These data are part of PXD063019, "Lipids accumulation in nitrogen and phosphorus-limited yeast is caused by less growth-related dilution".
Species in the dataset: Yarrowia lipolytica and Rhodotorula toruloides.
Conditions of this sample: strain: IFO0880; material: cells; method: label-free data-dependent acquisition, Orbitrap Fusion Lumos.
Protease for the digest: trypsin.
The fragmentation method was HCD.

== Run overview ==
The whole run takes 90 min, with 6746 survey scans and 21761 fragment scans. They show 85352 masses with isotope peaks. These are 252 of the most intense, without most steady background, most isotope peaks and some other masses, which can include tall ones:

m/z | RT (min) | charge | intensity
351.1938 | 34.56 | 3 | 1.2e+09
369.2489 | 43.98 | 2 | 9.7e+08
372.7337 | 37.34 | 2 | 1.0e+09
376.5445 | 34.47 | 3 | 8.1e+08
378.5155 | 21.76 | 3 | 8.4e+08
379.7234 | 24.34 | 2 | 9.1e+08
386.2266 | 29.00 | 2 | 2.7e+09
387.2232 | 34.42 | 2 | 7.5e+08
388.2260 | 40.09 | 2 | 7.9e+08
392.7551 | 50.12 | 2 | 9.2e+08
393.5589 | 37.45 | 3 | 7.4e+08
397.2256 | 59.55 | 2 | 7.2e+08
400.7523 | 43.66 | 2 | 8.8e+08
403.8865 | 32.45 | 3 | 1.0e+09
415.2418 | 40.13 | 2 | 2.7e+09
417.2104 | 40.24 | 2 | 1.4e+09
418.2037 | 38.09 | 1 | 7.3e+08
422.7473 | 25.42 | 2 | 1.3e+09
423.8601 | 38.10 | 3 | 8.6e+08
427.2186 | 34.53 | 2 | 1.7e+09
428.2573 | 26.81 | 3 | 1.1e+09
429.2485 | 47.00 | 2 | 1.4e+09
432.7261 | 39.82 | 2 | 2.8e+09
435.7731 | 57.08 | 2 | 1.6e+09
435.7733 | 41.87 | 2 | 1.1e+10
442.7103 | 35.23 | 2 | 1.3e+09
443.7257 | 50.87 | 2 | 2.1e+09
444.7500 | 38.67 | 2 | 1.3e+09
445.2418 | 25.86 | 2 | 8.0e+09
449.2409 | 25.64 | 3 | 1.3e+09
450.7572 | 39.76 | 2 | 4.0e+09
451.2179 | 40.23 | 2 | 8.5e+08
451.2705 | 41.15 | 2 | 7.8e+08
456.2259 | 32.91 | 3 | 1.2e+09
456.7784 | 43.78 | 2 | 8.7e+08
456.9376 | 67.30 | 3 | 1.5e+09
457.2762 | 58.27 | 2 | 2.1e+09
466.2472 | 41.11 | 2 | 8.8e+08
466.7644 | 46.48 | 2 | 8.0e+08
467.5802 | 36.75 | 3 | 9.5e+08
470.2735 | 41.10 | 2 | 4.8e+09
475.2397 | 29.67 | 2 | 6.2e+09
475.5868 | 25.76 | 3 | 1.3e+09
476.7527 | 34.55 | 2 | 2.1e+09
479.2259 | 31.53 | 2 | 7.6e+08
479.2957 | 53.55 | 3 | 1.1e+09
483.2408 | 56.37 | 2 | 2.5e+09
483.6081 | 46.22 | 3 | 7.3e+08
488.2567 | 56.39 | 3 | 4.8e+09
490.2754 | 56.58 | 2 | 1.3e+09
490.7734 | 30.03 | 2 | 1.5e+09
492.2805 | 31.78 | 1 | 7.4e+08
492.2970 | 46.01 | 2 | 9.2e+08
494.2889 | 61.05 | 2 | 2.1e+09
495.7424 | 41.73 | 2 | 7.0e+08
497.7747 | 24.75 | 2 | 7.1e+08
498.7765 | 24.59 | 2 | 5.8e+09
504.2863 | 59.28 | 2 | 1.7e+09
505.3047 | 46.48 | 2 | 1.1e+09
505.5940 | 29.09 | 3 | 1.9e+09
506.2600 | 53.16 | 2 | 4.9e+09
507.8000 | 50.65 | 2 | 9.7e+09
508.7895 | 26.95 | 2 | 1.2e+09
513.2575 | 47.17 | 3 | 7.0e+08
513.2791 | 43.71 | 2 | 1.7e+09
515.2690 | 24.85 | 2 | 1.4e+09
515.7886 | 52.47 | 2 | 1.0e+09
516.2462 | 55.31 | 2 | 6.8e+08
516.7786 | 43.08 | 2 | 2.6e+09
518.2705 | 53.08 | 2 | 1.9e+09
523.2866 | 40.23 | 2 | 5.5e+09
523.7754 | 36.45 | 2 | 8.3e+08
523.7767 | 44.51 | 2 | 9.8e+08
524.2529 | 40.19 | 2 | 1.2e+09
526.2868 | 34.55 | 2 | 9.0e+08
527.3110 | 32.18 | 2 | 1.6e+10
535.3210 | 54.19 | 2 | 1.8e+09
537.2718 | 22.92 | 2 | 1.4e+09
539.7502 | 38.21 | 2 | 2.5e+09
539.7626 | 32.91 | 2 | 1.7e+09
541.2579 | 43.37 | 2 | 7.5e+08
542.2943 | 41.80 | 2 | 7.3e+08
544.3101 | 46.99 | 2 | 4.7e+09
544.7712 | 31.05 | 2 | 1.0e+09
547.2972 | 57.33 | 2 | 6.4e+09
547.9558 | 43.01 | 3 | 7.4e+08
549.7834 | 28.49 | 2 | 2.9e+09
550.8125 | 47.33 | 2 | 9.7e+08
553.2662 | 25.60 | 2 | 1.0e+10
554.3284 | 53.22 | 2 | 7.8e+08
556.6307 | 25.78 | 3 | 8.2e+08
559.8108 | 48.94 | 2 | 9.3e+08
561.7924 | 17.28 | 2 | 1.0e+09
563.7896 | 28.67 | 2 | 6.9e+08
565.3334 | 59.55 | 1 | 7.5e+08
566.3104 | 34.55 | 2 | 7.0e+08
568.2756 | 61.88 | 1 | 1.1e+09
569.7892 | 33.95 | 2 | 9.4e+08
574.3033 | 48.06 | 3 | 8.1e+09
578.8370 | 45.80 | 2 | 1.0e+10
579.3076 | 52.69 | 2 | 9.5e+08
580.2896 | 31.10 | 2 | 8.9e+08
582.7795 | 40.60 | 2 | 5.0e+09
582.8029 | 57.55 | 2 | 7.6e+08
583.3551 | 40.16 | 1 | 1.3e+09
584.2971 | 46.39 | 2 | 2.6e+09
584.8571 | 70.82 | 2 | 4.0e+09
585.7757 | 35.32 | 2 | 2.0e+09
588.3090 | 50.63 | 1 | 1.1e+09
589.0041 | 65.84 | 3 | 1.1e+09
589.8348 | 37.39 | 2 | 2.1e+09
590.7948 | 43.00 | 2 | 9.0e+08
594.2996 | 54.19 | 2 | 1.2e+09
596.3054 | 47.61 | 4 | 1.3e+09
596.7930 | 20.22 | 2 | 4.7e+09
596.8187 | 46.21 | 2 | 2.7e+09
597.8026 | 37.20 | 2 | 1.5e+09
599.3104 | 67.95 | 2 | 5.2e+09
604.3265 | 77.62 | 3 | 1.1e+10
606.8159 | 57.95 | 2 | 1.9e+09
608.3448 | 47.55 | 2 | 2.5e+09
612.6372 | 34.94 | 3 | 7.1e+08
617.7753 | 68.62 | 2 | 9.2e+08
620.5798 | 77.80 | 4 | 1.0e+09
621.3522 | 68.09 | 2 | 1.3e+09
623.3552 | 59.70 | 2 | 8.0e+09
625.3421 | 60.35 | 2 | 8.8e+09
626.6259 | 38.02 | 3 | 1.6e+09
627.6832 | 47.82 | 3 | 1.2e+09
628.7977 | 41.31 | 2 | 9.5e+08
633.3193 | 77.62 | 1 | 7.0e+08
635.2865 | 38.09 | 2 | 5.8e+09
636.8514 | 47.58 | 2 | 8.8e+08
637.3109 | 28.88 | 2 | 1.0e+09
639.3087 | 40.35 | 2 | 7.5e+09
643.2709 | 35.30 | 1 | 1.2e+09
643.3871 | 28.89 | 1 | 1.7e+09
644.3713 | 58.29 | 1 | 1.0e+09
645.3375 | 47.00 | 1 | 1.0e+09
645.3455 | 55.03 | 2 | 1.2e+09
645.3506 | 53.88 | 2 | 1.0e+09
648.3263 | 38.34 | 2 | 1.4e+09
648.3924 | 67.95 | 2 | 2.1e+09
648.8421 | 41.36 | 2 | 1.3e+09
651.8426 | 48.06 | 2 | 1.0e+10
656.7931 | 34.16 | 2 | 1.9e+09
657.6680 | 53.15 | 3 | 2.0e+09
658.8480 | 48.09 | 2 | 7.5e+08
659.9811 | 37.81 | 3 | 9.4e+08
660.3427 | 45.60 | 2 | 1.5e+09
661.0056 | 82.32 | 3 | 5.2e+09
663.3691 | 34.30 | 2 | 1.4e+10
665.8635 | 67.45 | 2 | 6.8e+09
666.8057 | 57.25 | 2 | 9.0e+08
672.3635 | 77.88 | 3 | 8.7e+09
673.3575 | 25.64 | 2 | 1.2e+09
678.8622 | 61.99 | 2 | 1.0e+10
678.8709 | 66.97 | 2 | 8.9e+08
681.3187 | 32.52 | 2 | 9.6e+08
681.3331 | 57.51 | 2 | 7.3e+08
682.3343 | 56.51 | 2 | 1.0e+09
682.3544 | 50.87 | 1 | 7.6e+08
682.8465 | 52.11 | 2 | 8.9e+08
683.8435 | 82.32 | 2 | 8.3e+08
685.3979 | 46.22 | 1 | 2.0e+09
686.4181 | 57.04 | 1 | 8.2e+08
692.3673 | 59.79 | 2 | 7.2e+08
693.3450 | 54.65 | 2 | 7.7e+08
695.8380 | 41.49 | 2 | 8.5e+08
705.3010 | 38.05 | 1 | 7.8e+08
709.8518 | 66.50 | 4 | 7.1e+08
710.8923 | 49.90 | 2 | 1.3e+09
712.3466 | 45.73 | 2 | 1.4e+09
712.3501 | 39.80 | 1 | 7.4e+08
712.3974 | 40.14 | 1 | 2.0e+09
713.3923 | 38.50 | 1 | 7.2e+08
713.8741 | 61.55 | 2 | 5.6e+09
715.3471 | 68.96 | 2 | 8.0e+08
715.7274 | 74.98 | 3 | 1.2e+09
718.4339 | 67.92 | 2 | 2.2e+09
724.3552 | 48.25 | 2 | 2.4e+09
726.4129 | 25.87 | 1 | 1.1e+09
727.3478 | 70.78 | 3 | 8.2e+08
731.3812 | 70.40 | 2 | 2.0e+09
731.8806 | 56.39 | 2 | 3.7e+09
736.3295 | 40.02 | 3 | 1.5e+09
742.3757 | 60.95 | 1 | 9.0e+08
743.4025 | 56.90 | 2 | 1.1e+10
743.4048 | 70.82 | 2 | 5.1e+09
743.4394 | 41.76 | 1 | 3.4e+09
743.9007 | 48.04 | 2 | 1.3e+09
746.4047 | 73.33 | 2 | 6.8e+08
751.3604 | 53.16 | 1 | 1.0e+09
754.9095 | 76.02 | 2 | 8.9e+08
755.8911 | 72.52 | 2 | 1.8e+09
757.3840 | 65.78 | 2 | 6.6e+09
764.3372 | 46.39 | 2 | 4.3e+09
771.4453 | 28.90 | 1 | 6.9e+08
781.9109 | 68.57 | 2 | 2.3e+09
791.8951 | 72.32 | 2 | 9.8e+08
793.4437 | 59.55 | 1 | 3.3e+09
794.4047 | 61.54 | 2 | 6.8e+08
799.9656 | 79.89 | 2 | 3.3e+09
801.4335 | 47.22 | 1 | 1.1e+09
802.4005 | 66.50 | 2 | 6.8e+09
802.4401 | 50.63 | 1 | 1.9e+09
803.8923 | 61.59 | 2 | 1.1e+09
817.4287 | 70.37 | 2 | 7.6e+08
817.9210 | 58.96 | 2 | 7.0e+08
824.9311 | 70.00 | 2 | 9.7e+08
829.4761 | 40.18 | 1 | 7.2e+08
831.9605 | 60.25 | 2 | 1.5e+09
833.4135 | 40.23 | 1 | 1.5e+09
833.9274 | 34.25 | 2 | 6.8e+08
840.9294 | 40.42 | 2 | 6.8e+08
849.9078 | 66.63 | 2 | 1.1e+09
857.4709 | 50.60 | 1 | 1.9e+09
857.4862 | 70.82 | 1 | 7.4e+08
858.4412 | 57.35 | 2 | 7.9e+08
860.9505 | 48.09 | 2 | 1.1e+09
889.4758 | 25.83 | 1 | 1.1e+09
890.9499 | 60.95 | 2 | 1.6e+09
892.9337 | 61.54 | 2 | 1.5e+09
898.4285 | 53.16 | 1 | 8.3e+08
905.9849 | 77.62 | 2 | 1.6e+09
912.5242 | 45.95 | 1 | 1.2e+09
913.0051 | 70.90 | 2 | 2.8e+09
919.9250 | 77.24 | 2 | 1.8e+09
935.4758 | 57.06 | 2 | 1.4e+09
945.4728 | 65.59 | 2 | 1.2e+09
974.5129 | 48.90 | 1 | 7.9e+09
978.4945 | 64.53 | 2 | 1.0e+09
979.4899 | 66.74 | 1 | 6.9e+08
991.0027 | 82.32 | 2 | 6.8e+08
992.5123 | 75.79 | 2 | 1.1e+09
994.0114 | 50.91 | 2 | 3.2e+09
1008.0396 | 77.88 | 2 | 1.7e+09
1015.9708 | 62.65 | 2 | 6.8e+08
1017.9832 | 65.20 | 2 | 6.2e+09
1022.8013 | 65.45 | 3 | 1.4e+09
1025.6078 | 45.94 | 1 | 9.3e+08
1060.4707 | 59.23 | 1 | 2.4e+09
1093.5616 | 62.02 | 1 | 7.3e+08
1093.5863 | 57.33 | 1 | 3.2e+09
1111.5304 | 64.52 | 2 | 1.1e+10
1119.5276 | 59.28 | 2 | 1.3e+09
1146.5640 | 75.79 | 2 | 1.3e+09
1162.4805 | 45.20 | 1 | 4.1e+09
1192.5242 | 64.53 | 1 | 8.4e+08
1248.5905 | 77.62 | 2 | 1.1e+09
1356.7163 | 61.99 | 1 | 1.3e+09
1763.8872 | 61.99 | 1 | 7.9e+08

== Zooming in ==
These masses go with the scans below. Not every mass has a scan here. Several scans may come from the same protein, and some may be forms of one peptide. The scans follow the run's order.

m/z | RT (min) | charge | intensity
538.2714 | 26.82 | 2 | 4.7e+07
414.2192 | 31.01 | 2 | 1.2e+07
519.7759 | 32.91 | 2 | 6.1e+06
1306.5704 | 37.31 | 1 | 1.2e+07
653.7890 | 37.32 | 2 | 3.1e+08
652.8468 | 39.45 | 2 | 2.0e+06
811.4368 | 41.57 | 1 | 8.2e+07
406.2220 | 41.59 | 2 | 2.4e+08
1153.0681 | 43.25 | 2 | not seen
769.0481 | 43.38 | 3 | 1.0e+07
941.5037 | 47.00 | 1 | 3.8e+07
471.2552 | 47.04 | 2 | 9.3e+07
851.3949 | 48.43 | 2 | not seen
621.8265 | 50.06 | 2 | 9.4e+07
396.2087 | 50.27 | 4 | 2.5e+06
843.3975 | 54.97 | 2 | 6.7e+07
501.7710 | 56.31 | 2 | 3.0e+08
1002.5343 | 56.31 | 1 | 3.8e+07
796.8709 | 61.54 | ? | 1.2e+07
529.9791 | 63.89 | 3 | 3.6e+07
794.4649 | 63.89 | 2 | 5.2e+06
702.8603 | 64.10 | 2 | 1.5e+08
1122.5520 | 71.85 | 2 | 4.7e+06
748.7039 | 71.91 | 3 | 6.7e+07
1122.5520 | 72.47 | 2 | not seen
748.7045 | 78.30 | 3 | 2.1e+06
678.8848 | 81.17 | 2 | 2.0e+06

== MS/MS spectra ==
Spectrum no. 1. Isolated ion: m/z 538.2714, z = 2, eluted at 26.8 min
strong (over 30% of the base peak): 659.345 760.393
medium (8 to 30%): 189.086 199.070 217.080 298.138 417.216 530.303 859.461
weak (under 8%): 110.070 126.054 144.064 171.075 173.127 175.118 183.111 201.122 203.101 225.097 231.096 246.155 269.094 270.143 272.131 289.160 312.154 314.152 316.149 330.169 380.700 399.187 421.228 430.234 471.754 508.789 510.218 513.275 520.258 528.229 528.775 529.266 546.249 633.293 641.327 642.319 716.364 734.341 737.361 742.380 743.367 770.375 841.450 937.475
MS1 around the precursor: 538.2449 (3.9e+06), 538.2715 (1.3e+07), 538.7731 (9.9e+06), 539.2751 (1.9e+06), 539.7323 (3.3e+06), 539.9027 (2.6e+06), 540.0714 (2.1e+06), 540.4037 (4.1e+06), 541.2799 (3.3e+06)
Peptide call: DTVTEIQNR
Certainty: 99%
Alternatives: none
Protein: Glycogen [starch] synthase (AAT19DRAFT_9596, A0A2T0A2L6)
Labelled peaks: 175.118 -> y1; 289.160 -> y2; 417.216 -> y3; 530.303 -> y4; 659.345 -> y5; 760.393 -> y6; 380.700 -> y6++; 859.461 -> y7; 430.234 -> y7++; 217.080 -> b2; 316.149 -> b3; 272.131 -> y2-NH3; 513.275 -> y4-NH3; 642.319 -> y5-NH3; 742.380 -> y6-H2O; 743.367 -> y6-NH3; 841.450 -> y7-H2O; 421.228 -> y7-H2O++; 471.754 -> y8-H2O++; 199.070 -> b2-H2O; 298.138 -> b3-H2O; 399.187 -> b4-H2O; 528.229 -> b5-H2O; 189.086 -> a2; 529.266 -> p-H2O++; 173.127 -> int(TV-CO); 183.111 -> int(TV-H2O); 201.122 -> int(TV); 203.101 -> int(TE-CO); 231.096 -> int(TE)

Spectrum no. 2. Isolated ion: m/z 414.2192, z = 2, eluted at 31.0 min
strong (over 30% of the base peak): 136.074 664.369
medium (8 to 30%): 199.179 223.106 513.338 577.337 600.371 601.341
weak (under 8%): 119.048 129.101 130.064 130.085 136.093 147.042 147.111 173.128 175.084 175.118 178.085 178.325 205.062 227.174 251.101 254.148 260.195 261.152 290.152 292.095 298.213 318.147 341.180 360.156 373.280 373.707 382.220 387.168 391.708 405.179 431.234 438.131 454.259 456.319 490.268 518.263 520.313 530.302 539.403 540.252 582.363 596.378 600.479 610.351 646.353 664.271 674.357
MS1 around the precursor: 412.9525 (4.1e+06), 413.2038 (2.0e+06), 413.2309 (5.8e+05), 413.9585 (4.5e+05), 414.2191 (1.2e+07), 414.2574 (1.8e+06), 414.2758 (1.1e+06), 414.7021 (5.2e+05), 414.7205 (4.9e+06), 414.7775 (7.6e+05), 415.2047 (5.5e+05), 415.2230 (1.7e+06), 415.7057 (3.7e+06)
Peptide call: YSGM(ox)LLK
Certainty: 99%
Alternatives: none
Protein: MICOS complex subunit MIC60 (FGENESH: predicted gene_1.532, A0A0K3CBZ7)
Labelled peaks: 147.111 -> y1; 260.195 -> y2; 373.280 -> y3; 520.313 -> y4; 577.337 -> y5; 664.369 -> y6; 251.101 -> b2; 129.101 -> y1-H2O; 130.085 -> y1-NH3; 456.319 -> y4-CH4SO; 513.338 -> y5-CH4SO; 600.371 -> y6-CH4SO; 646.353 -> y6-H2O; 223.106 -> a2; 382.220 -> p-CH4SO++; 199.179 -> int(LL-CO); 205.062 -> int(GM(ox)); 227.174 -> int(LL); 292.095 -> int(SGM(ox)); 318.147 -> int(GM(ox)L); 405.179 -> int(SGM(ox)L); 136.074 -> imm Y

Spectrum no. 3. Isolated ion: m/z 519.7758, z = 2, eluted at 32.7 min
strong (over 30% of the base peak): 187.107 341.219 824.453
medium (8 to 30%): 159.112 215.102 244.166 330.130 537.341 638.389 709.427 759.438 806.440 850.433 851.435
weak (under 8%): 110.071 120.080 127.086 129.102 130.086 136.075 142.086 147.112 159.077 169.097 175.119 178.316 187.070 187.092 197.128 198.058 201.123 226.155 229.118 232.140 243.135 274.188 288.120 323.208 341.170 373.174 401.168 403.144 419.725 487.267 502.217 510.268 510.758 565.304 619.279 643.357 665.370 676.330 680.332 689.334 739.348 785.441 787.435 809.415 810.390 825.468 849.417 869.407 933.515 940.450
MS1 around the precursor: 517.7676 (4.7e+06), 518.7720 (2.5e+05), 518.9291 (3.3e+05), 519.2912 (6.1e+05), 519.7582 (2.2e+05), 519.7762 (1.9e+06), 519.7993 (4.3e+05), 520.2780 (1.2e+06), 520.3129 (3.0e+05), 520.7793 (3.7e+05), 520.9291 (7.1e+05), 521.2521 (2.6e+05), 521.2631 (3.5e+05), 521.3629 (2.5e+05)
Peptide call: DVDATPVPPK
Certainty: 99%
Alternatives: none
Protein: MICOS complex subunit MIC60 (FGENESH: predicted gene_1.532, A0A0K3CBZ7)
Labelled peaks: 147.112 -> y1; 244.166 -> y2; 341.219 -> y3; 537.341 -> y5; 638.389 -> y6; 709.427 -> y7; 824.453 -> y8; 215.102 -> b2; 330.130 -> b3; 401.168 -> b4; 502.217 -> b5; 129.102 -> y1-H2O; 130.086 -> y1-NH3; 226.155 -> y2-H2O; 323.208 -> y3-H2O; 806.440 -> y8-H2O; 680.332 -> b7-H2O; 187.107 -> a2; 373.174 -> a4; 159.077 -> int(DA-CO); 187.070 -> int(DA); 197.128 -> int(PV); 288.120 -> int(DAT)

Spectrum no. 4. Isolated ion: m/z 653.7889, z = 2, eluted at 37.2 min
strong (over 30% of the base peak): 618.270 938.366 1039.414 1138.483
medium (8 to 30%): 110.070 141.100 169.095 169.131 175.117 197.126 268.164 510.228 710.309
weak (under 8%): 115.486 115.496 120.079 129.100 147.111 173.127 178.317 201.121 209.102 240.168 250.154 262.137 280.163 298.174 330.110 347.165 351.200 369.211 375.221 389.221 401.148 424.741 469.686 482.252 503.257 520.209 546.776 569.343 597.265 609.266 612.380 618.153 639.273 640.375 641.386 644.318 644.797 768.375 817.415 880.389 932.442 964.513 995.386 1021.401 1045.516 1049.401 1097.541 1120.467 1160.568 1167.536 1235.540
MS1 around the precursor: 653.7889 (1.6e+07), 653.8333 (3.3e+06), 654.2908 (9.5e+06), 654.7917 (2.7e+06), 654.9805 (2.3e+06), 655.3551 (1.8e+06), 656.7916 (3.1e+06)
Peptide call: APVTC(nem)AEYGDR
Certainty: 99%
Alternatives: none
Protein: Glycogen [starch] synthase (AAT19DRAFT_9596, A0A2T0A2L6)
Labelled peaks: 175.117 -> y1; 347.165 -> y3; 510.228 -> y4; 639.273 -> y5; 710.309 -> y6; 938.366 -> y7; 469.686 -> y7++; 1039.414 -> y8; 520.209 -> y8++; 1138.483 -> y9; 1235.540 -> y10; 618.270 -> y10++; 169.095 -> b2; 268.164 -> b3; 369.211 -> b4; 597.265 -> b5; 1021.401 -> y8-H2O; 1120.467 -> y9-H2O; 609.266 -> y10-H2O++; 250.154 -> b3-H2O; 351.200 -> b4-H2O; 141.100 -> a2; 240.168 -> a3; 169.131 -> int(PV-CO); 173.127 -> int(VT-CO); 197.126 -> int(PV); 201.121 -> int(VT); 280.163 -> int(PVT-H2O); 298.174 -> int(PVT); 330.110 -> int(TC(nem)); 401.148 -> int(TC(nem)A)

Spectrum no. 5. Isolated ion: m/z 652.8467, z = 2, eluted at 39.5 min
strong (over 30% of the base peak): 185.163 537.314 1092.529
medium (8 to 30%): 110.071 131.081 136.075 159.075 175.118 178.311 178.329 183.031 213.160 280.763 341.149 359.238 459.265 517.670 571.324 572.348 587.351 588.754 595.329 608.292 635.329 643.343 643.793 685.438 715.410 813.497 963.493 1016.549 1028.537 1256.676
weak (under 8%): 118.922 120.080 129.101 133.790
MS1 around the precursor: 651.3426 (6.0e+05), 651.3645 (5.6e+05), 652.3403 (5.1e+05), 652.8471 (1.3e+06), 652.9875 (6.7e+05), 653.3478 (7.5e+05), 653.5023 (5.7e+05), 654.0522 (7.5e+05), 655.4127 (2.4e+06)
Peptide call: VIEM(ox)TQEVLAR
Certainty: 99%
Alternatives: none
Protein: non-specific serine/threonine protein kinase (Rt10032_c20g6279, A0A511KPG6)
Labelled peaks: 175.118 -> y1; 359.238 -> y3; 587.351 -> y5; 715.410 -> y6; 963.493 -> y8; 1092.529 -> y9; 213.160 -> b2; 1028.537 -> y9-CH4SO; 185.163 -> a2

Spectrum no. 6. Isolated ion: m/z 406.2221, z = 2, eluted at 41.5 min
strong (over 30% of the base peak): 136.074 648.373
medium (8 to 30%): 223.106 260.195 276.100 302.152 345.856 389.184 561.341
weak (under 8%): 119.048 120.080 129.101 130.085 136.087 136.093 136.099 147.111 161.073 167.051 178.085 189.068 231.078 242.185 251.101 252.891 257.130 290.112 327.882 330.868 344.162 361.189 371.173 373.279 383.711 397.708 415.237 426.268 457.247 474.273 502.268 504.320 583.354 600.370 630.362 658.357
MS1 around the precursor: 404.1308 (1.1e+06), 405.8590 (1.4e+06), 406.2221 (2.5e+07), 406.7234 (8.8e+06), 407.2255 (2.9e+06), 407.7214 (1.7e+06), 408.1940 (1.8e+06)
Compared with scan 2, this peptide measures about 15.99 Da lighter. The peaks in common include scan 2's b2, y1, y2 and y3. Shifted by that mass: that scan's y4 to 504.320, y5 to 561.341, y6 to 648.373.
Peptide call: YSGMLLK
Certainty: 99%
Alternatives: none
Protein: MICOS complex subunit MIC60 (FGENESH: predicted gene_1.532, A0A0K3CBZ7)
Labelled peaks: 147.111 -> y1; 260.195 -> y2; 373.279 -> y3; 504.320 -> y4; 561.341 -> y5; 648.373 -> y6; 251.101 -> b2; 129.101 -> y1-H2O; 130.085 -> y1-NH3; 242.185 -> y2-H2O; 630.362 -> y6-H2O; 290.112 -> b3-H2O; 223.106 -> a2; 397.708 -> p-NH3++; 161.073 -> int(GM-CO); 189.068 -> int(GM); 276.100 -> int(SGM); 302.152 -> int(GML); 389.184 -> int(SGML); 415.237 -> int(GMLL); 136.074 -> imm Y

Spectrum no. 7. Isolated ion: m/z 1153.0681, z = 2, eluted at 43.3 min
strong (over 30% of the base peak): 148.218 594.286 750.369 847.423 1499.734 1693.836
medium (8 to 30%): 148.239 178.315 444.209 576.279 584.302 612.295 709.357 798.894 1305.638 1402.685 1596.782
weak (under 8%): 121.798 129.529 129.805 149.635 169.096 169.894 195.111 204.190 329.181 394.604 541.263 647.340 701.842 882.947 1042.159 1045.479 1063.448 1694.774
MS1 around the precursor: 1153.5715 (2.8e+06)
Peptide call: PAPSSTAPPPPPPATYETGVQDK
Certainty: 90%
Alternatives: none
Protein: Acetyltransferase (FGENESH: predicted gene_10.114, A0A0K3CQF1)
Labelled peaks: 647.340 -> y6; 1305.638 -> y12; 1402.685 -> y13; 701.842 -> y13++; 1499.734 -> y14; 750.369 -> y14++; 1596.782 -> y15; 798.894 -> y15++; 1693.836 -> y16; 847.423 -> y16++; 882.947 -> y17++; 169.096 -> b2; 541.263 -> b6; 612.295 -> b7; 709.357 -> b8; 594.286 -> b7-H2O; 584.302 -> a7; 195.111 -> int(PP); 444.209 -> int(PSSTA)

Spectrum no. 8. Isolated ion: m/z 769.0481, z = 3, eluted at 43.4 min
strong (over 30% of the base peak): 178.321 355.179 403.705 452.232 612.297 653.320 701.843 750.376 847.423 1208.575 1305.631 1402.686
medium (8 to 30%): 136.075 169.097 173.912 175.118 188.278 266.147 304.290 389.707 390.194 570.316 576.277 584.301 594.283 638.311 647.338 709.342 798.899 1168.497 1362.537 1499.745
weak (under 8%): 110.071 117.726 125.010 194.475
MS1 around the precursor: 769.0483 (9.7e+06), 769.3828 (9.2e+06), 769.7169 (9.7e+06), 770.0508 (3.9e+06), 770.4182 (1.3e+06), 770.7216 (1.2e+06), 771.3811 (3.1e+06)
Same neutral mass as scan 7, in a different charge state and at about the same time. Recurring here: scan 7's y6, y12, y13, y13++, y14, y14++, y15++ and y16++.
Peptide call: PAPSSTAPPPPPPATYETGVQDK
Certainty: 90%
Alternatives: none
Protein: Acetyltransferase (FGENESH: predicted gene_10.114, A0A0K3CQF1)
Labelled peaks: 390.194 -> y3; 647.338 -> y6; 1208.575 -> y11; 1305.631 -> y12; 653.320 -> y12++; 1402.686 -> y13; 701.843 -> y13++; 1499.745 -> y14; 750.376 -> y14++; 798.899 -> y15++; 847.423 -> y16++; 169.097 -> b2; 266.147 -> b3; 612.297 -> b7; 709.342 -> b8; 594.283 -> b7-H2O; 584.301 -> a7; 136.075 -> imm Y

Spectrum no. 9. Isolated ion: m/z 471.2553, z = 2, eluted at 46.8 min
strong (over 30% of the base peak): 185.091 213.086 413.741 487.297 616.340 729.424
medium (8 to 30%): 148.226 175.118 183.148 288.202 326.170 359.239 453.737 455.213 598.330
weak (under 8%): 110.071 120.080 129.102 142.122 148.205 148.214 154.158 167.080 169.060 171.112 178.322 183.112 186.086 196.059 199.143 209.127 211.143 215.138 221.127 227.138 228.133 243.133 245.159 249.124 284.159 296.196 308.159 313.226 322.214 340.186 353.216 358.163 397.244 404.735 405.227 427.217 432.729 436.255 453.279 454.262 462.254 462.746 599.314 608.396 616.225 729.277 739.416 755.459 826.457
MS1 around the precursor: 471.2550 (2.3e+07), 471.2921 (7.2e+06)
Peptide call: DPLEQALR
Certainty: 99%
Alternatives: none
Protein: Acetyltransferase (FGENESH: predicted gene_10.114, A0A0K3CQF1)
Labelled peaks: 175.118 -> y1; 288.202 -> y2; 359.239 -> y3; 487.297 -> y4; 616.340 -> y5; 729.424 -> y6; 413.741 -> y7++; 213.086 -> b2; 326.170 -> b3; 455.213 -> b4; 598.330 -> y5-H2O; 599.314 -> y5-NH3; 404.735 -> y7-H2O++; 405.227 -> y7-NH3++; 308.159 -> b3-H2O; 185.091 -> a2; 427.217 -> a4; 462.254 -> p-H2O++; 462.746 -> p-NH3++; 183.148 -> int(PL-CO); 211.143 -> int(PL); 215.138 -> int(LE-CO); 243.133 -> int(LE); 340.186 -> int(PLE)

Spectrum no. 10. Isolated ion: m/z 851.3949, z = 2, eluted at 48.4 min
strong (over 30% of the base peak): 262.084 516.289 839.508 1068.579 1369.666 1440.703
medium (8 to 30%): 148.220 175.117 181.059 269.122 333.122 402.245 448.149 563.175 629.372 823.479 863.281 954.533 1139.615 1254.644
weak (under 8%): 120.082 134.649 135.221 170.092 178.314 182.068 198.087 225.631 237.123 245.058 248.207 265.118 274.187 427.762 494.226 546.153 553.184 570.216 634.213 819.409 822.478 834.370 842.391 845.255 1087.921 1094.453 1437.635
Peptide call: NM(ox)ADDANDPILNQVR
Certainty: 99%
Alternatives: none
Protein: Glycogen [starch] synthase (AAT19DRAFT_9596, A0A2T0A2L6)
Labelled peaks: 175.117 -> y1; 274.187 -> y2; 402.245 -> y3; 516.289 -> y4; 629.372 -> y5; 839.508 -> y7; 954.533 -> y8; 1068.579 -> y9; 1139.615 -> y10; 1254.644 -> y11; 1369.666 -> y12; 1440.703 -> y13; 262.084 -> b2; 333.122 -> b3; 448.149 -> b4; 563.175 -> b5; 634.213 -> b6; 863.281 -> b8; 822.478 -> y7-NH3; 198.087 -> b2-CH4SO; 245.058 -> b2-NH3; 269.122 -> b3-CH4SO; 546.153 -> b5-NH3; 570.216 -> b6-CH4SO; 842.391 -> p-H2O++

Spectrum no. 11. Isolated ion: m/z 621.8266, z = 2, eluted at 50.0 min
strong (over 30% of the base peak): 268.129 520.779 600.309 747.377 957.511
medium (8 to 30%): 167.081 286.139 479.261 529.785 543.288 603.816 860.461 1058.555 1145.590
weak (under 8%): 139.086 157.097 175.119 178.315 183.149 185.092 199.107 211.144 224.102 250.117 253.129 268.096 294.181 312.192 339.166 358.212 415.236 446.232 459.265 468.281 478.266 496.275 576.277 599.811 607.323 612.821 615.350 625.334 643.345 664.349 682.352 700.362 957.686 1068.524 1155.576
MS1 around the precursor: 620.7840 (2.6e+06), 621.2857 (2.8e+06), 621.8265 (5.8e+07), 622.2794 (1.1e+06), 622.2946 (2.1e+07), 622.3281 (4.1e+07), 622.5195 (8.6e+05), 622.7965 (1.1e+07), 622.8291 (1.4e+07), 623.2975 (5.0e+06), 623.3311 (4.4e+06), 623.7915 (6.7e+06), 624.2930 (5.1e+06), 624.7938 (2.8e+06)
Peptide call: PSTPLFGPPSSR
Certainty: 99%
Alternatives: none
Protein: a variant or close relative of non-specific serine/threonine protein kinase (Rt10032_c20g6279, A0A511KPG6)
Labelled peaks: 175.119 -> y1; 446.232 -> y4; 543.288 -> y5; 600.309 -> y6; 747.377 -> y7; 860.461 -> y8; 957.511 -> y9; 479.261 -> y9++; 1058.555 -> y10; 529.785 -> y10++; 1145.590 -> y11; 185.092 -> b2; 286.139 -> b3; 496.275 -> b5; 643.345 -> b6; 700.362 -> b7; 1068.524 -> b11; 520.779 -> y10-H2O++; 167.081 -> b2-H2O; 268.129 -> b3-H2O; 478.266 -> b5-H2O; 625.334 -> b6-H2O; 682.352 -> b7-H2O; 157.097 -> a2; 468.281 -> a5; 615.350 -> a6; 612.821 -> p-H2O++; 183.149 -> int(PL-CO); 199.107 -> int(TP); 211.144 -> int(PL); 294.181 -> int(TPL-H2O); 312.192 -> int(TPL); 339.166 -> int(GPPS); 358.212 -> int(PLF); 415.236 -> int(PLFG)

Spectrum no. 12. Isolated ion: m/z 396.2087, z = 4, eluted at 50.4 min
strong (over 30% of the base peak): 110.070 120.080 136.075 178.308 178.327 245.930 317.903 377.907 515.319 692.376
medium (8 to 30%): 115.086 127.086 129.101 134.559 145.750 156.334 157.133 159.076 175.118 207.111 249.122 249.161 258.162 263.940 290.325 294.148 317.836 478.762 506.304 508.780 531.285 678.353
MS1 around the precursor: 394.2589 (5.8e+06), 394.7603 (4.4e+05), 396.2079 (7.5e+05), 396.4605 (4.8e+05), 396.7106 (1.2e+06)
Peptide call: none found

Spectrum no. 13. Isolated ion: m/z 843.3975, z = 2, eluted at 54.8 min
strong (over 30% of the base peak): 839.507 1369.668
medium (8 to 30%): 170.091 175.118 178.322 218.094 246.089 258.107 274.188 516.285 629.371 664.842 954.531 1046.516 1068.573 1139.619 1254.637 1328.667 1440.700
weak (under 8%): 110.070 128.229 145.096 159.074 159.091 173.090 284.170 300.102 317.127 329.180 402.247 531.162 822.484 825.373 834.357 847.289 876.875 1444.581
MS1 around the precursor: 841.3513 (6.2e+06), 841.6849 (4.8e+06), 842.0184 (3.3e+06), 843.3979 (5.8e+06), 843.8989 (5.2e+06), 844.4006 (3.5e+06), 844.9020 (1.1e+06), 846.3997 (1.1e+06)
Relative to scan 10, the neutral mass is about 15.99 Da lighter. Recurring here: scan 10's y5, y7, y8, y9, y10, y11, y12 and y13. Moved by the same mass: that scan's b2 to 246.089, b3 to 317.127, b8 to 847.289.
Peptide call: NMADDANDPILNQVR
Certainty: 99%
Alternatives: none
Protein: Glycogen [starch] synthase (AAT19DRAFT_9596, A0A2T0A2L6)
Labelled peaks: 175.118 -> y1; 274.188 -> y2; 402.247 -> y3; 516.285 -> y4; 629.371 -> y5; 839.507 -> y7; 954.531 -> y8; 1068.573 -> y9; 1139.619 -> y10; 1254.637 -> y11; 1369.668 -> y12; 1440.700 -> y13; 246.089 -> b2; 317.127 -> b3; 847.289 -> b8; 822.484 -> y7-NH3; 300.102 -> b3-NH3; 218.094 -> a2

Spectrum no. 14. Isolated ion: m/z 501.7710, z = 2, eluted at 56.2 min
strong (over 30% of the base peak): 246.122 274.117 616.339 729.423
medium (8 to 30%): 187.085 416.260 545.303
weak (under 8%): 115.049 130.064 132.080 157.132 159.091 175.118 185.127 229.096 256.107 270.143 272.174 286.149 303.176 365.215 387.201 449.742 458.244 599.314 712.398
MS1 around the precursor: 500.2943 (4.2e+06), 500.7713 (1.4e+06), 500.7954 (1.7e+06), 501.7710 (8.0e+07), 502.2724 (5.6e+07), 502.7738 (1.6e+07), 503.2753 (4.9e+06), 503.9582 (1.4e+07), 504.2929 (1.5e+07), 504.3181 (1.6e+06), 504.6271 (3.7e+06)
Peptide call: SWIAELQR
Certainty: 99%
Alternatives: none
Protein: a variant or close relative of RHTO0S19e03224g1_1 (RHTO0S_19e03224g, A0A061BH83)
Labelled peaks: 175.118 -> y1; 303.176 -> y2; 416.260 -> y3; 545.303 -> y4; 616.339 -> y5; 729.423 -> y6; 365.215 -> y6++; 274.117 -> b2; 387.201 -> b3; 286.149 -> y2-NH3; 599.314 -> y5-NH3; 712.398 -> y6-NH3; 449.742 -> y7-NH3++; 256.107 -> b2-H2O; 246.122 -> a2; 157.132 -> int(IA-CO); 185.127 -> int(IA); 159.091 -> imm W

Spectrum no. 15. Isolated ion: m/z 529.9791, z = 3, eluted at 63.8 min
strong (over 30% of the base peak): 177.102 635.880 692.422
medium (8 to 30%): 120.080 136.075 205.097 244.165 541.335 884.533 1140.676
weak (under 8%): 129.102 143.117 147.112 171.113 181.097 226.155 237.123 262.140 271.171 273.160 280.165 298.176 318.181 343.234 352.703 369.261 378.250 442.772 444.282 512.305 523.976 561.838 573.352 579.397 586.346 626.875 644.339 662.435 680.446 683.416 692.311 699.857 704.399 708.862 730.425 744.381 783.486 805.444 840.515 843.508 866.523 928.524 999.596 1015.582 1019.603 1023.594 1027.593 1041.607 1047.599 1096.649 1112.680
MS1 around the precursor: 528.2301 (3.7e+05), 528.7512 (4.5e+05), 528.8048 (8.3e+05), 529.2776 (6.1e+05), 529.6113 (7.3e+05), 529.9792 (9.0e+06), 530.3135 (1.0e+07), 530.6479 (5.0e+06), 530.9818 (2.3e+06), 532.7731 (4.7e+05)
Peptide call: GFLVRPITYPTVPK
Certainty: 99%
Alternatives: none
Protein: non-specific serine/threonine protein kinase (Rt10032_c20g6279, A0A511KPG6)
Labelled peaks: 147.112 -> y1; 244.165 -> y2; 343.234 -> y3; 444.282 -> y4; 541.335 -> y5; 271.171 -> y5++; 704.399 -> y6; 352.703 -> y6++; 805.444 -> y7; 1015.582 -> y9; 586.346 -> y10++; 635.880 -> y11++; 692.422 -> y12++; 205.097 -> b2; 318.181 -> b3; 573.352 -> b5; 783.486 -> b7; 884.533 -> b8; 442.772 -> b8++; 1047.599 -> b9; 129.102 -> y1-H2O; 226.155 -> y2-H2O; 626.875 -> y11-H2O++; 683.416 -> y12-H2O++; 866.523 -> b8-H2O; 177.102 -> a2; 1019.603 -> a9; 523.976 -> p-H2O+++; 280.165 -> int(PTV-H2O); 298.176 -> int(PTV); 369.261 -> int(LVR); 120.080 -> imm F; 136.075 -> imm Y

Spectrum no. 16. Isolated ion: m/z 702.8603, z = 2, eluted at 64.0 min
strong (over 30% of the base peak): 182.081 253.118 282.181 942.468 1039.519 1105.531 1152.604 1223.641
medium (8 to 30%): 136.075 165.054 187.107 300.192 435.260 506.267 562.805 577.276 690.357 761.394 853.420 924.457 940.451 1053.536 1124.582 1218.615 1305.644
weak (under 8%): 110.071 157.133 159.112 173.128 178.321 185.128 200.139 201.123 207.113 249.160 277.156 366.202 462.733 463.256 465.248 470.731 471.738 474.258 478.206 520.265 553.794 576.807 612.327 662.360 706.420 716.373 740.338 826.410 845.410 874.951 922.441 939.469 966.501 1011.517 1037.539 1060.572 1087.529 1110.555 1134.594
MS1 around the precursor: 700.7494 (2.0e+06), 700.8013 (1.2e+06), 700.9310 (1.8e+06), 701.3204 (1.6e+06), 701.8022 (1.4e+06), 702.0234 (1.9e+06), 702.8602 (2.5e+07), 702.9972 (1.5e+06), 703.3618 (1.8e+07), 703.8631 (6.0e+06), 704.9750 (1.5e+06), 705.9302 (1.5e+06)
Peptide call: VSLYPEHGGVLAY
Certainty: 99%
Alternatives: none
Protein: MICOS complex subunit MIC60 (FGENESH: predicted gene_1.532, A0A0K3CBZ7)
Labelled peaks: 182.081 -> y1; 253.118 -> y2; 366.202 -> y3; 716.373 -> y7; 845.410 -> y8; 942.468 -> y9; 471.738 -> y9++; 1105.531 -> y10; 1218.615 -> y11; 1305.644 -> y12; 187.107 -> b2; 300.192 -> b3; 463.256 -> b4; 826.410 -> b7; 940.451 -> b9; 470.731 -> b9++; 1039.519 -> b10; 520.265 -> b10++; 1152.604 -> b11; 576.807 -> b11++; 1223.641 -> b12; 612.327 -> b12++; 924.457 -> y9-H2O; 462.733 -> y9-H2O++; 1087.529 -> y10-H2O; 282.181 -> b3-H2O; 922.441 -> b9-H2O; 1134.594 -> b11-H2O; 159.112 -> a2; 435.260 -> a4; 157.133 -> int(LA-CO); 173.128 -> int(SL-CO); 185.128 -> int(LA); 201.123 -> int(SL); 249.160 -> int(LY-CO); 277.156 -> int(LY); 478.206 -> int(PEHGG); 577.276 -> int(PEHGGV); 110.071 -> imm H; 136.075 -> imm Y

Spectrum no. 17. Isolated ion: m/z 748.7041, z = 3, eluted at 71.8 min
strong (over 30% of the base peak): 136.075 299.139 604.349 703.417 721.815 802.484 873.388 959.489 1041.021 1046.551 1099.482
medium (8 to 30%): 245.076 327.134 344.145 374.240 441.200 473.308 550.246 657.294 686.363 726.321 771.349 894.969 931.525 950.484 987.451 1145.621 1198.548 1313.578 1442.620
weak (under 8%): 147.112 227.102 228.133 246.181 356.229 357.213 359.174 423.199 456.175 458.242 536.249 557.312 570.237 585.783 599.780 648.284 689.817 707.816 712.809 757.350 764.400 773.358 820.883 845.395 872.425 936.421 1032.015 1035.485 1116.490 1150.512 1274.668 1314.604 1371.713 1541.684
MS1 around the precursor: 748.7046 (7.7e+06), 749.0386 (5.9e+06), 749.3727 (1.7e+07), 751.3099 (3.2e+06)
Peptide call: YYENRFPEVDEVVMVQVK
Certainty: 99%
Alternatives: none
Protein: Eukaryotic translation initiation factor 2 subunit alpha (Rt10032_c07g3332, A0A511KHB3)
Labelled peaks: 147.112 -> y1; 246.181 -> y2; 374.240 -> y3; 473.308 -> y4; 604.349 -> y5; 703.417 -> y6; 802.484 -> y7; 931.525 -> y8; 1046.551 -> y9; 1145.621 -> y10; 1274.668 -> y11; 1371.713 -> y12; 686.363 -> y12++; 894.969 -> y15++; 959.489 -> y16++; 1041.021 -> y17++; 327.134 -> b2; 456.175 -> b3; 726.321 -> b5; 873.388 -> b6; 1099.482 -> b8; 550.246 -> b8++; 1198.548 -> b9; 599.780 -> b9++; 1313.578 -> b10; 657.294 -> b10++; 1442.620 -> b11; 721.815 -> b11++; 1541.684 -> b12; 771.349 -> b12++; 820.883 -> b13++; 356.229 -> y3-H2O; 357.213 -> y3-NH3; 950.484 -> y16-H2O++; 1032.015 -> y17-H2O++; 648.284 -> b10-H2O++; 712.809 -> b11-H2O++; 299.139 -> a2; 845.395 -> a6; 227.102 -> int(PE); 228.133 -> int(VQ); 245.076 -> int(DE); 344.145 -> int(EVD); 359.174 -> int(MVQ); 441.200 -> int(PEVD); 458.242 -> int(VMVQ); 570.237 -> int(PEVDE); 136.075 -> imm Y

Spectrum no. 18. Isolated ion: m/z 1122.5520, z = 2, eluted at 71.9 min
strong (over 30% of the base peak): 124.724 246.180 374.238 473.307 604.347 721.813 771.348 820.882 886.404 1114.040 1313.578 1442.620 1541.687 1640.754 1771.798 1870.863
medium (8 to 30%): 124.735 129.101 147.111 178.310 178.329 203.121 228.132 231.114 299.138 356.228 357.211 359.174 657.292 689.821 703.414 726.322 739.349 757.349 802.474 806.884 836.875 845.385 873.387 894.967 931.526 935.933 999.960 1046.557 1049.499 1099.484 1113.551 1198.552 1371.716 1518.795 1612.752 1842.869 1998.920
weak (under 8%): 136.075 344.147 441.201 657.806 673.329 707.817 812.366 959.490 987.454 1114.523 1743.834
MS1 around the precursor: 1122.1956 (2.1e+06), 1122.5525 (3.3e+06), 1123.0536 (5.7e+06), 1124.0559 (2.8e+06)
The same neutral mass as scan 17, in a different charge state and at about the same time. Shared peaks include that scan's y4, y5, y6, y8, y9, y12, y15++ and y16++.
Peptide call: YYENRFPEVDEVVMVQVK
Certainty: 99%
Alternatives: none
Protein: Eukaryotic translation initiation factor 2 subunit alpha (Rt10032_c07g3332, A0A511KHB3)
Labelled peaks: 147.111 -> y1; 246.180 -> y2; 374.238 -> y3; 473.307 -> y4; 604.347 -> y5; 703.414 -> y6; 931.526 -> y8; 1046.557 -> y9; 1371.716 -> y12; 1518.795 -> y13; 894.967 -> y15++; 959.490 -> y16++; 726.322 -> b5; 873.387 -> b6; 1099.484 -> b8; 1198.552 -> b9; 1313.578 -> b10; 657.292 -> b10++; 1442.620 -> b11; 721.813 -> b11++; 1541.687 -> b12; 771.348 -> b12++; 1640.754 -> b13; 820.882 -> b13++; 1771.798 -> b14; 886.404 -> b14++; 1870.863 -> b15; 935.933 -> b15++; 1998.920 -> b16; 999.960 -> b16++; 1049.499 -> b17++; 129.101 -> y1-H2O; 356.228 -> y3-H2O; 357.211 -> y3-NH3; 812.366 -> b13-NH3++; 299.138 -> a2; 1612.752 -> a13; 1842.869 -> a15; 1113.551 -> p-H2O++; 1114.040 -> p-NH3++; 203.121 -> int(VM-CO); 228.132 -> int(VQ); 231.114 -> int(VM); 344.147 -> int(EVD); 359.174 -> int(MVQ); 136.075 -> imm Y

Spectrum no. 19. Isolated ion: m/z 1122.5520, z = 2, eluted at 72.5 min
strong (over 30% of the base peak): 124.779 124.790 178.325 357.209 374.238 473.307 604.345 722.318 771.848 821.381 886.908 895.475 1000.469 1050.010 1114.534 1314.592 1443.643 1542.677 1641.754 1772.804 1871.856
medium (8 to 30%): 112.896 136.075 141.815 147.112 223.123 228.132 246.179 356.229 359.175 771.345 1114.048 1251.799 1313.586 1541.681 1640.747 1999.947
The same precursor as scan 18. Shared peaks include that scan's b12, b12++, b13, y1, y2, y3, y4 and y5.
Peptide call: YYENRFPEVDEVVMVQVK
Certainty: 90%
Alternatives: none
Protein: Eukaryotic translation initiation factor 2 subunit alpha (Rt10032_c07g3332, A0A511KHB3)
Labelled peaks: 147.112 -> y1; 246.179 -> y2; 374.238 -> y3; 473.307 -> y4; 604.345 -> y5; 1541.681 -> b12; 771.345 -> b12++; 1640.747 -> b13; 356.229 -> y3-H2O; 357.209 -> y3-NH3; 359.175 -> int(MVQ); 136.075 -> imm Y

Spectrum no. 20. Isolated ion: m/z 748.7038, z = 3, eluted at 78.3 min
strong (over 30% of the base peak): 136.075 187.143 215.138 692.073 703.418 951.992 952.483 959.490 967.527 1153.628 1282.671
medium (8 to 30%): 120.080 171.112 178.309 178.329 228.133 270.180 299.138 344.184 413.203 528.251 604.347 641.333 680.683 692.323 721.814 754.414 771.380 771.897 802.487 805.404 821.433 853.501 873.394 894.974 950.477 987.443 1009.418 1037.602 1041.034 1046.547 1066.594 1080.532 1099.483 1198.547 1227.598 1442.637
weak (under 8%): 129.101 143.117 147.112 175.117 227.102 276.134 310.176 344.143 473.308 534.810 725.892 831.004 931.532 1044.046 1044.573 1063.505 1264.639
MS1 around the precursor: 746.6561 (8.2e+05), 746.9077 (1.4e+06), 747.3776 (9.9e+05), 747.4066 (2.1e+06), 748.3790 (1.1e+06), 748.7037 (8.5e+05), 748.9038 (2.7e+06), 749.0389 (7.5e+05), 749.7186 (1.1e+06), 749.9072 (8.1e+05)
Same neutral mass as scan 18, in a different charge state, but 6 min later. Recurring here: scan 18's y1, y4, y5, y6, y8, y9, y15++ and y16++.
Peptide call: YYENRFPEVDEVVMVQVK
Certainty: 99%
Alternatives: none
Protein: Eukaryotic translation initiation factor 2 subunit alpha (Rt10032_c07g3332, A0A511KHB3)
Labelled peaks: 147.112 -> y1; 473.308 -> y4; 604.347 -> y5; 703.418 -> y6; 802.487 -> y7; 931.532 -> y8; 1046.547 -> y9; 894.974 -> y15++; 959.490 -> y16++; 1041.034 -> y17++; 873.394 -> b6; 1099.483 -> b8; 1198.547 -> b9; 1442.637 -> b11; 721.814 -> b11++; 129.101 -> y1-H2O; 950.477 -> y16-H2O++; 299.138 -> a2; 344.143 -> int(EVD); 120.080 -> imm F; 136.075 -> imm Y
Likely also present: TIESVNVIISMYK, 2+, precursor 748.90. Ions: 215.138 -> b2; 310.176 -> y2; 344.184 -> b3; 528.251 -> y4; 641.333 -> y5; 754.414 -> y6; 967.527 -> y8; 1066.594 -> y9; 1153.628 -> y10; 1282.671 -> y11

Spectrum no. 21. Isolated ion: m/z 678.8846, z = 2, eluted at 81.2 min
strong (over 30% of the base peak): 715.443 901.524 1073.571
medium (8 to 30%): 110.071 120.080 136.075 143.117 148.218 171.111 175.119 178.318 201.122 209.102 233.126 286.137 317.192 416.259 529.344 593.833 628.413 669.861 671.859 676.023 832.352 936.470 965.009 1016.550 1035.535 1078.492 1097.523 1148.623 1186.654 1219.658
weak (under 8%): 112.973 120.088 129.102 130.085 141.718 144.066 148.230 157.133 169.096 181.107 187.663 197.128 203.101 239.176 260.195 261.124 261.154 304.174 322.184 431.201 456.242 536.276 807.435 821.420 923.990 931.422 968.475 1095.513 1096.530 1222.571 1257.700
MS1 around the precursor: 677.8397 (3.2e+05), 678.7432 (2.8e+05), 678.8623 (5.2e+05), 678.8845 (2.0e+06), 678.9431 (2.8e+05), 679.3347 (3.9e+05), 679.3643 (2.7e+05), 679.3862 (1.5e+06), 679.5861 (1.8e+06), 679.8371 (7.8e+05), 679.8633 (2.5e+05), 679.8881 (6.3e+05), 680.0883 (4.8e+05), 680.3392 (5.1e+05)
Peptide call: VAIGDWSVLVAAR
Certainty: 99%
Alternatives: none
Protein: a variant or close relative of RHTO0S27e00562g1_1 (RHTO0S_27e00562g, A0A061BNC0)
Labelled peaks: 175.119 -> y1; 317.192 -> y3; 416.259 -> y4; 529.344 -> y5; 628.413 -> y6; 715.443 -> y7; 901.524 -> y8; 1016.550 -> y9; 1073.571 -> y10; 1186.654 -> y11; 593.833 -> y11++; 1257.700 -> y12; 171.111 -> b2; 456.242 -> b5; 143.117 -> a2; 286.137 -> int(IGD)
Likely also present: HALVDMSTIELK, 2+, precursor 678.86. Ions: 209.102 -> b2; 260.195 -> y2; 322.184 -> b3; 936.470 -> y8; 1035.535 -> y9; 1097.523 -> b10; 1148.623 -> y10; 1219.658 -> y11

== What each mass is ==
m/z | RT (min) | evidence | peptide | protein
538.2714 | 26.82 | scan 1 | DTVTEIQNR | Glycogen [starch] synthase (A0A2T0A2L6)
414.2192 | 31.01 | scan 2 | YSGM(ox)LLK | MICOS complex subunit MIC60 (A0A0K3CBZ7)
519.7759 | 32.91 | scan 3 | DVDATPVPPK | MICOS complex subunit MIC60 (A0A0K3CBZ7)
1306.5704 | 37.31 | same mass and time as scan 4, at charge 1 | APVTC(nem)AEYGDR | Glycogen [starch] synthase (A0A2T0A2L6)
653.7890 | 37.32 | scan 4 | APVTC(nem)AEYGDR | Glycogen [starch] synthase (A0A2T0A2L6)
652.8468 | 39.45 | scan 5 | VIEM(ox)TQEVLAR | non-specific serine/threonine protein kinase (A0A511KPG6)
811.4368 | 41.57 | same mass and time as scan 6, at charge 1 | YSGMLLK | MICOS complex subunit MIC60 (A0A0K3CBZ7)
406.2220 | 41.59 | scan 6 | YSGMLLK | MICOS complex subunit MIC60 (A0A0K3CBZ7)
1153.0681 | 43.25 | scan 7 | PAPSSTAPPPPPPATYETGVQDK | Acetyltransferase (A0A0K3CQF1)
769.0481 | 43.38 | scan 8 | PAPSSTAPPPPPPATYETGVQDK | Acetyltransferase (A0A0K3CQF1)
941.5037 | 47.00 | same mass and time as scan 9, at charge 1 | DPLEQALR | Acetyltransferase (A0A0K3CQF1)
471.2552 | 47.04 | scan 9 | DPLEQALR | Acetyltransferase (A0A0K3CQF1)
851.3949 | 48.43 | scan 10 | NM(ox)ADDANDPILNQVR | Glycogen [starch] synthase (A0A2T0A2L6)
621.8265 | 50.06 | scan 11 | PSTPLFGPPSSR | a variant or close relative of non-specific serine/threonine protein kinase (A0A511KPG6)
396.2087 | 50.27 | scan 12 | unassigned | -
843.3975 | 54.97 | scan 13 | NMADDANDPILNQVR | Glycogen [starch] synthase (A0A2T0A2L6)
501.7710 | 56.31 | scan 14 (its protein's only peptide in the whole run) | SWIAELQR | a variant or close relative of RHTO0S19e03224g1_1 (A0A061BH83) (rests on one peptide)
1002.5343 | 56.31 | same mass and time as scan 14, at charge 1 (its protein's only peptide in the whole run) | SWIAELQR | a variant or close relative of RHTO0S19e03224g1_1 (A0A061BH83) (rests on one peptide)
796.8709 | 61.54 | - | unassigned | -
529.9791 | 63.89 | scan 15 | GFLVRPITYPTVPK | non-specific serine/threonine protein kinase (A0A511KPG6)
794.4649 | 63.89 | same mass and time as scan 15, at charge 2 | GFLVRPITYPTVPK | non-specific serine/threonine protein kinase (A0A511KPG6)
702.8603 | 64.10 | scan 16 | VSLYPEHGGVLAY | MICOS complex subunit MIC60 (A0A0K3CBZ7)
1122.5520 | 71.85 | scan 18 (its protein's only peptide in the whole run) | YYENRFPEVDEVVMVQVK | Eukaryotic translation initiation factor 2 subunit alpha (A0A511KHB3) (rests on one peptide)
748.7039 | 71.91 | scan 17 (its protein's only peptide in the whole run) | YYENRFPEVDEVVMVQVK | Eukaryotic translation initiation factor 2 subunit alpha (A0A511KHB3) (rests on one peptide)
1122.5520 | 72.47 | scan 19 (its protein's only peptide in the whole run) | YYENRFPEVDEVVMVQVK | Eukaryotic translation initiation factor 2 subunit alpha (A0A511KHB3) (rests on one peptide)
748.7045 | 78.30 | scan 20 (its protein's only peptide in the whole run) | YYENRFPEVDEVVMVQVK | Eukaryotic translation initiation factor 2 subunit alpha (A0A511KHB3) (rests on one peptide)
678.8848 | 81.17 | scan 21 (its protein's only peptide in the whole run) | VAIGDWSVLVAAR | a variant or close relative of RHTO0S27e00562g1_1 (A0A061BNC0) (rests on one peptide)

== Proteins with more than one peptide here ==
- Scans 1, 4, 10 and 13: 3 peptides of Glycogen [starch] synthase (AAT19DRAFT_9596, A0A2T0A2L6). These scans cover residues 34-44, 390-398 and 452-466 of its 755 residues.
- Scans 2, 3, 6 and 16: 3 peptides of MICOS complex subunit MIC60 (FGENESH: predicted gene_1.532, A0A0K3CBZ7). These scans cover residues 271-280, 407-413 and 609-621 of its 709 residues.
- Scans 5, 11 and 15: 3 peptides of non-specific serine/threonine protein kinase (Rt10032_c20g6279, A0A511KPG6) or of its close relatives.
- Scans 7, 8 and 9: 2 peptides of Acetyltransferase (FGENESH: predicted gene_10.114, A0A0K3CQF1). These scans cover residues 10-32 and 736-743 of its 948 residues.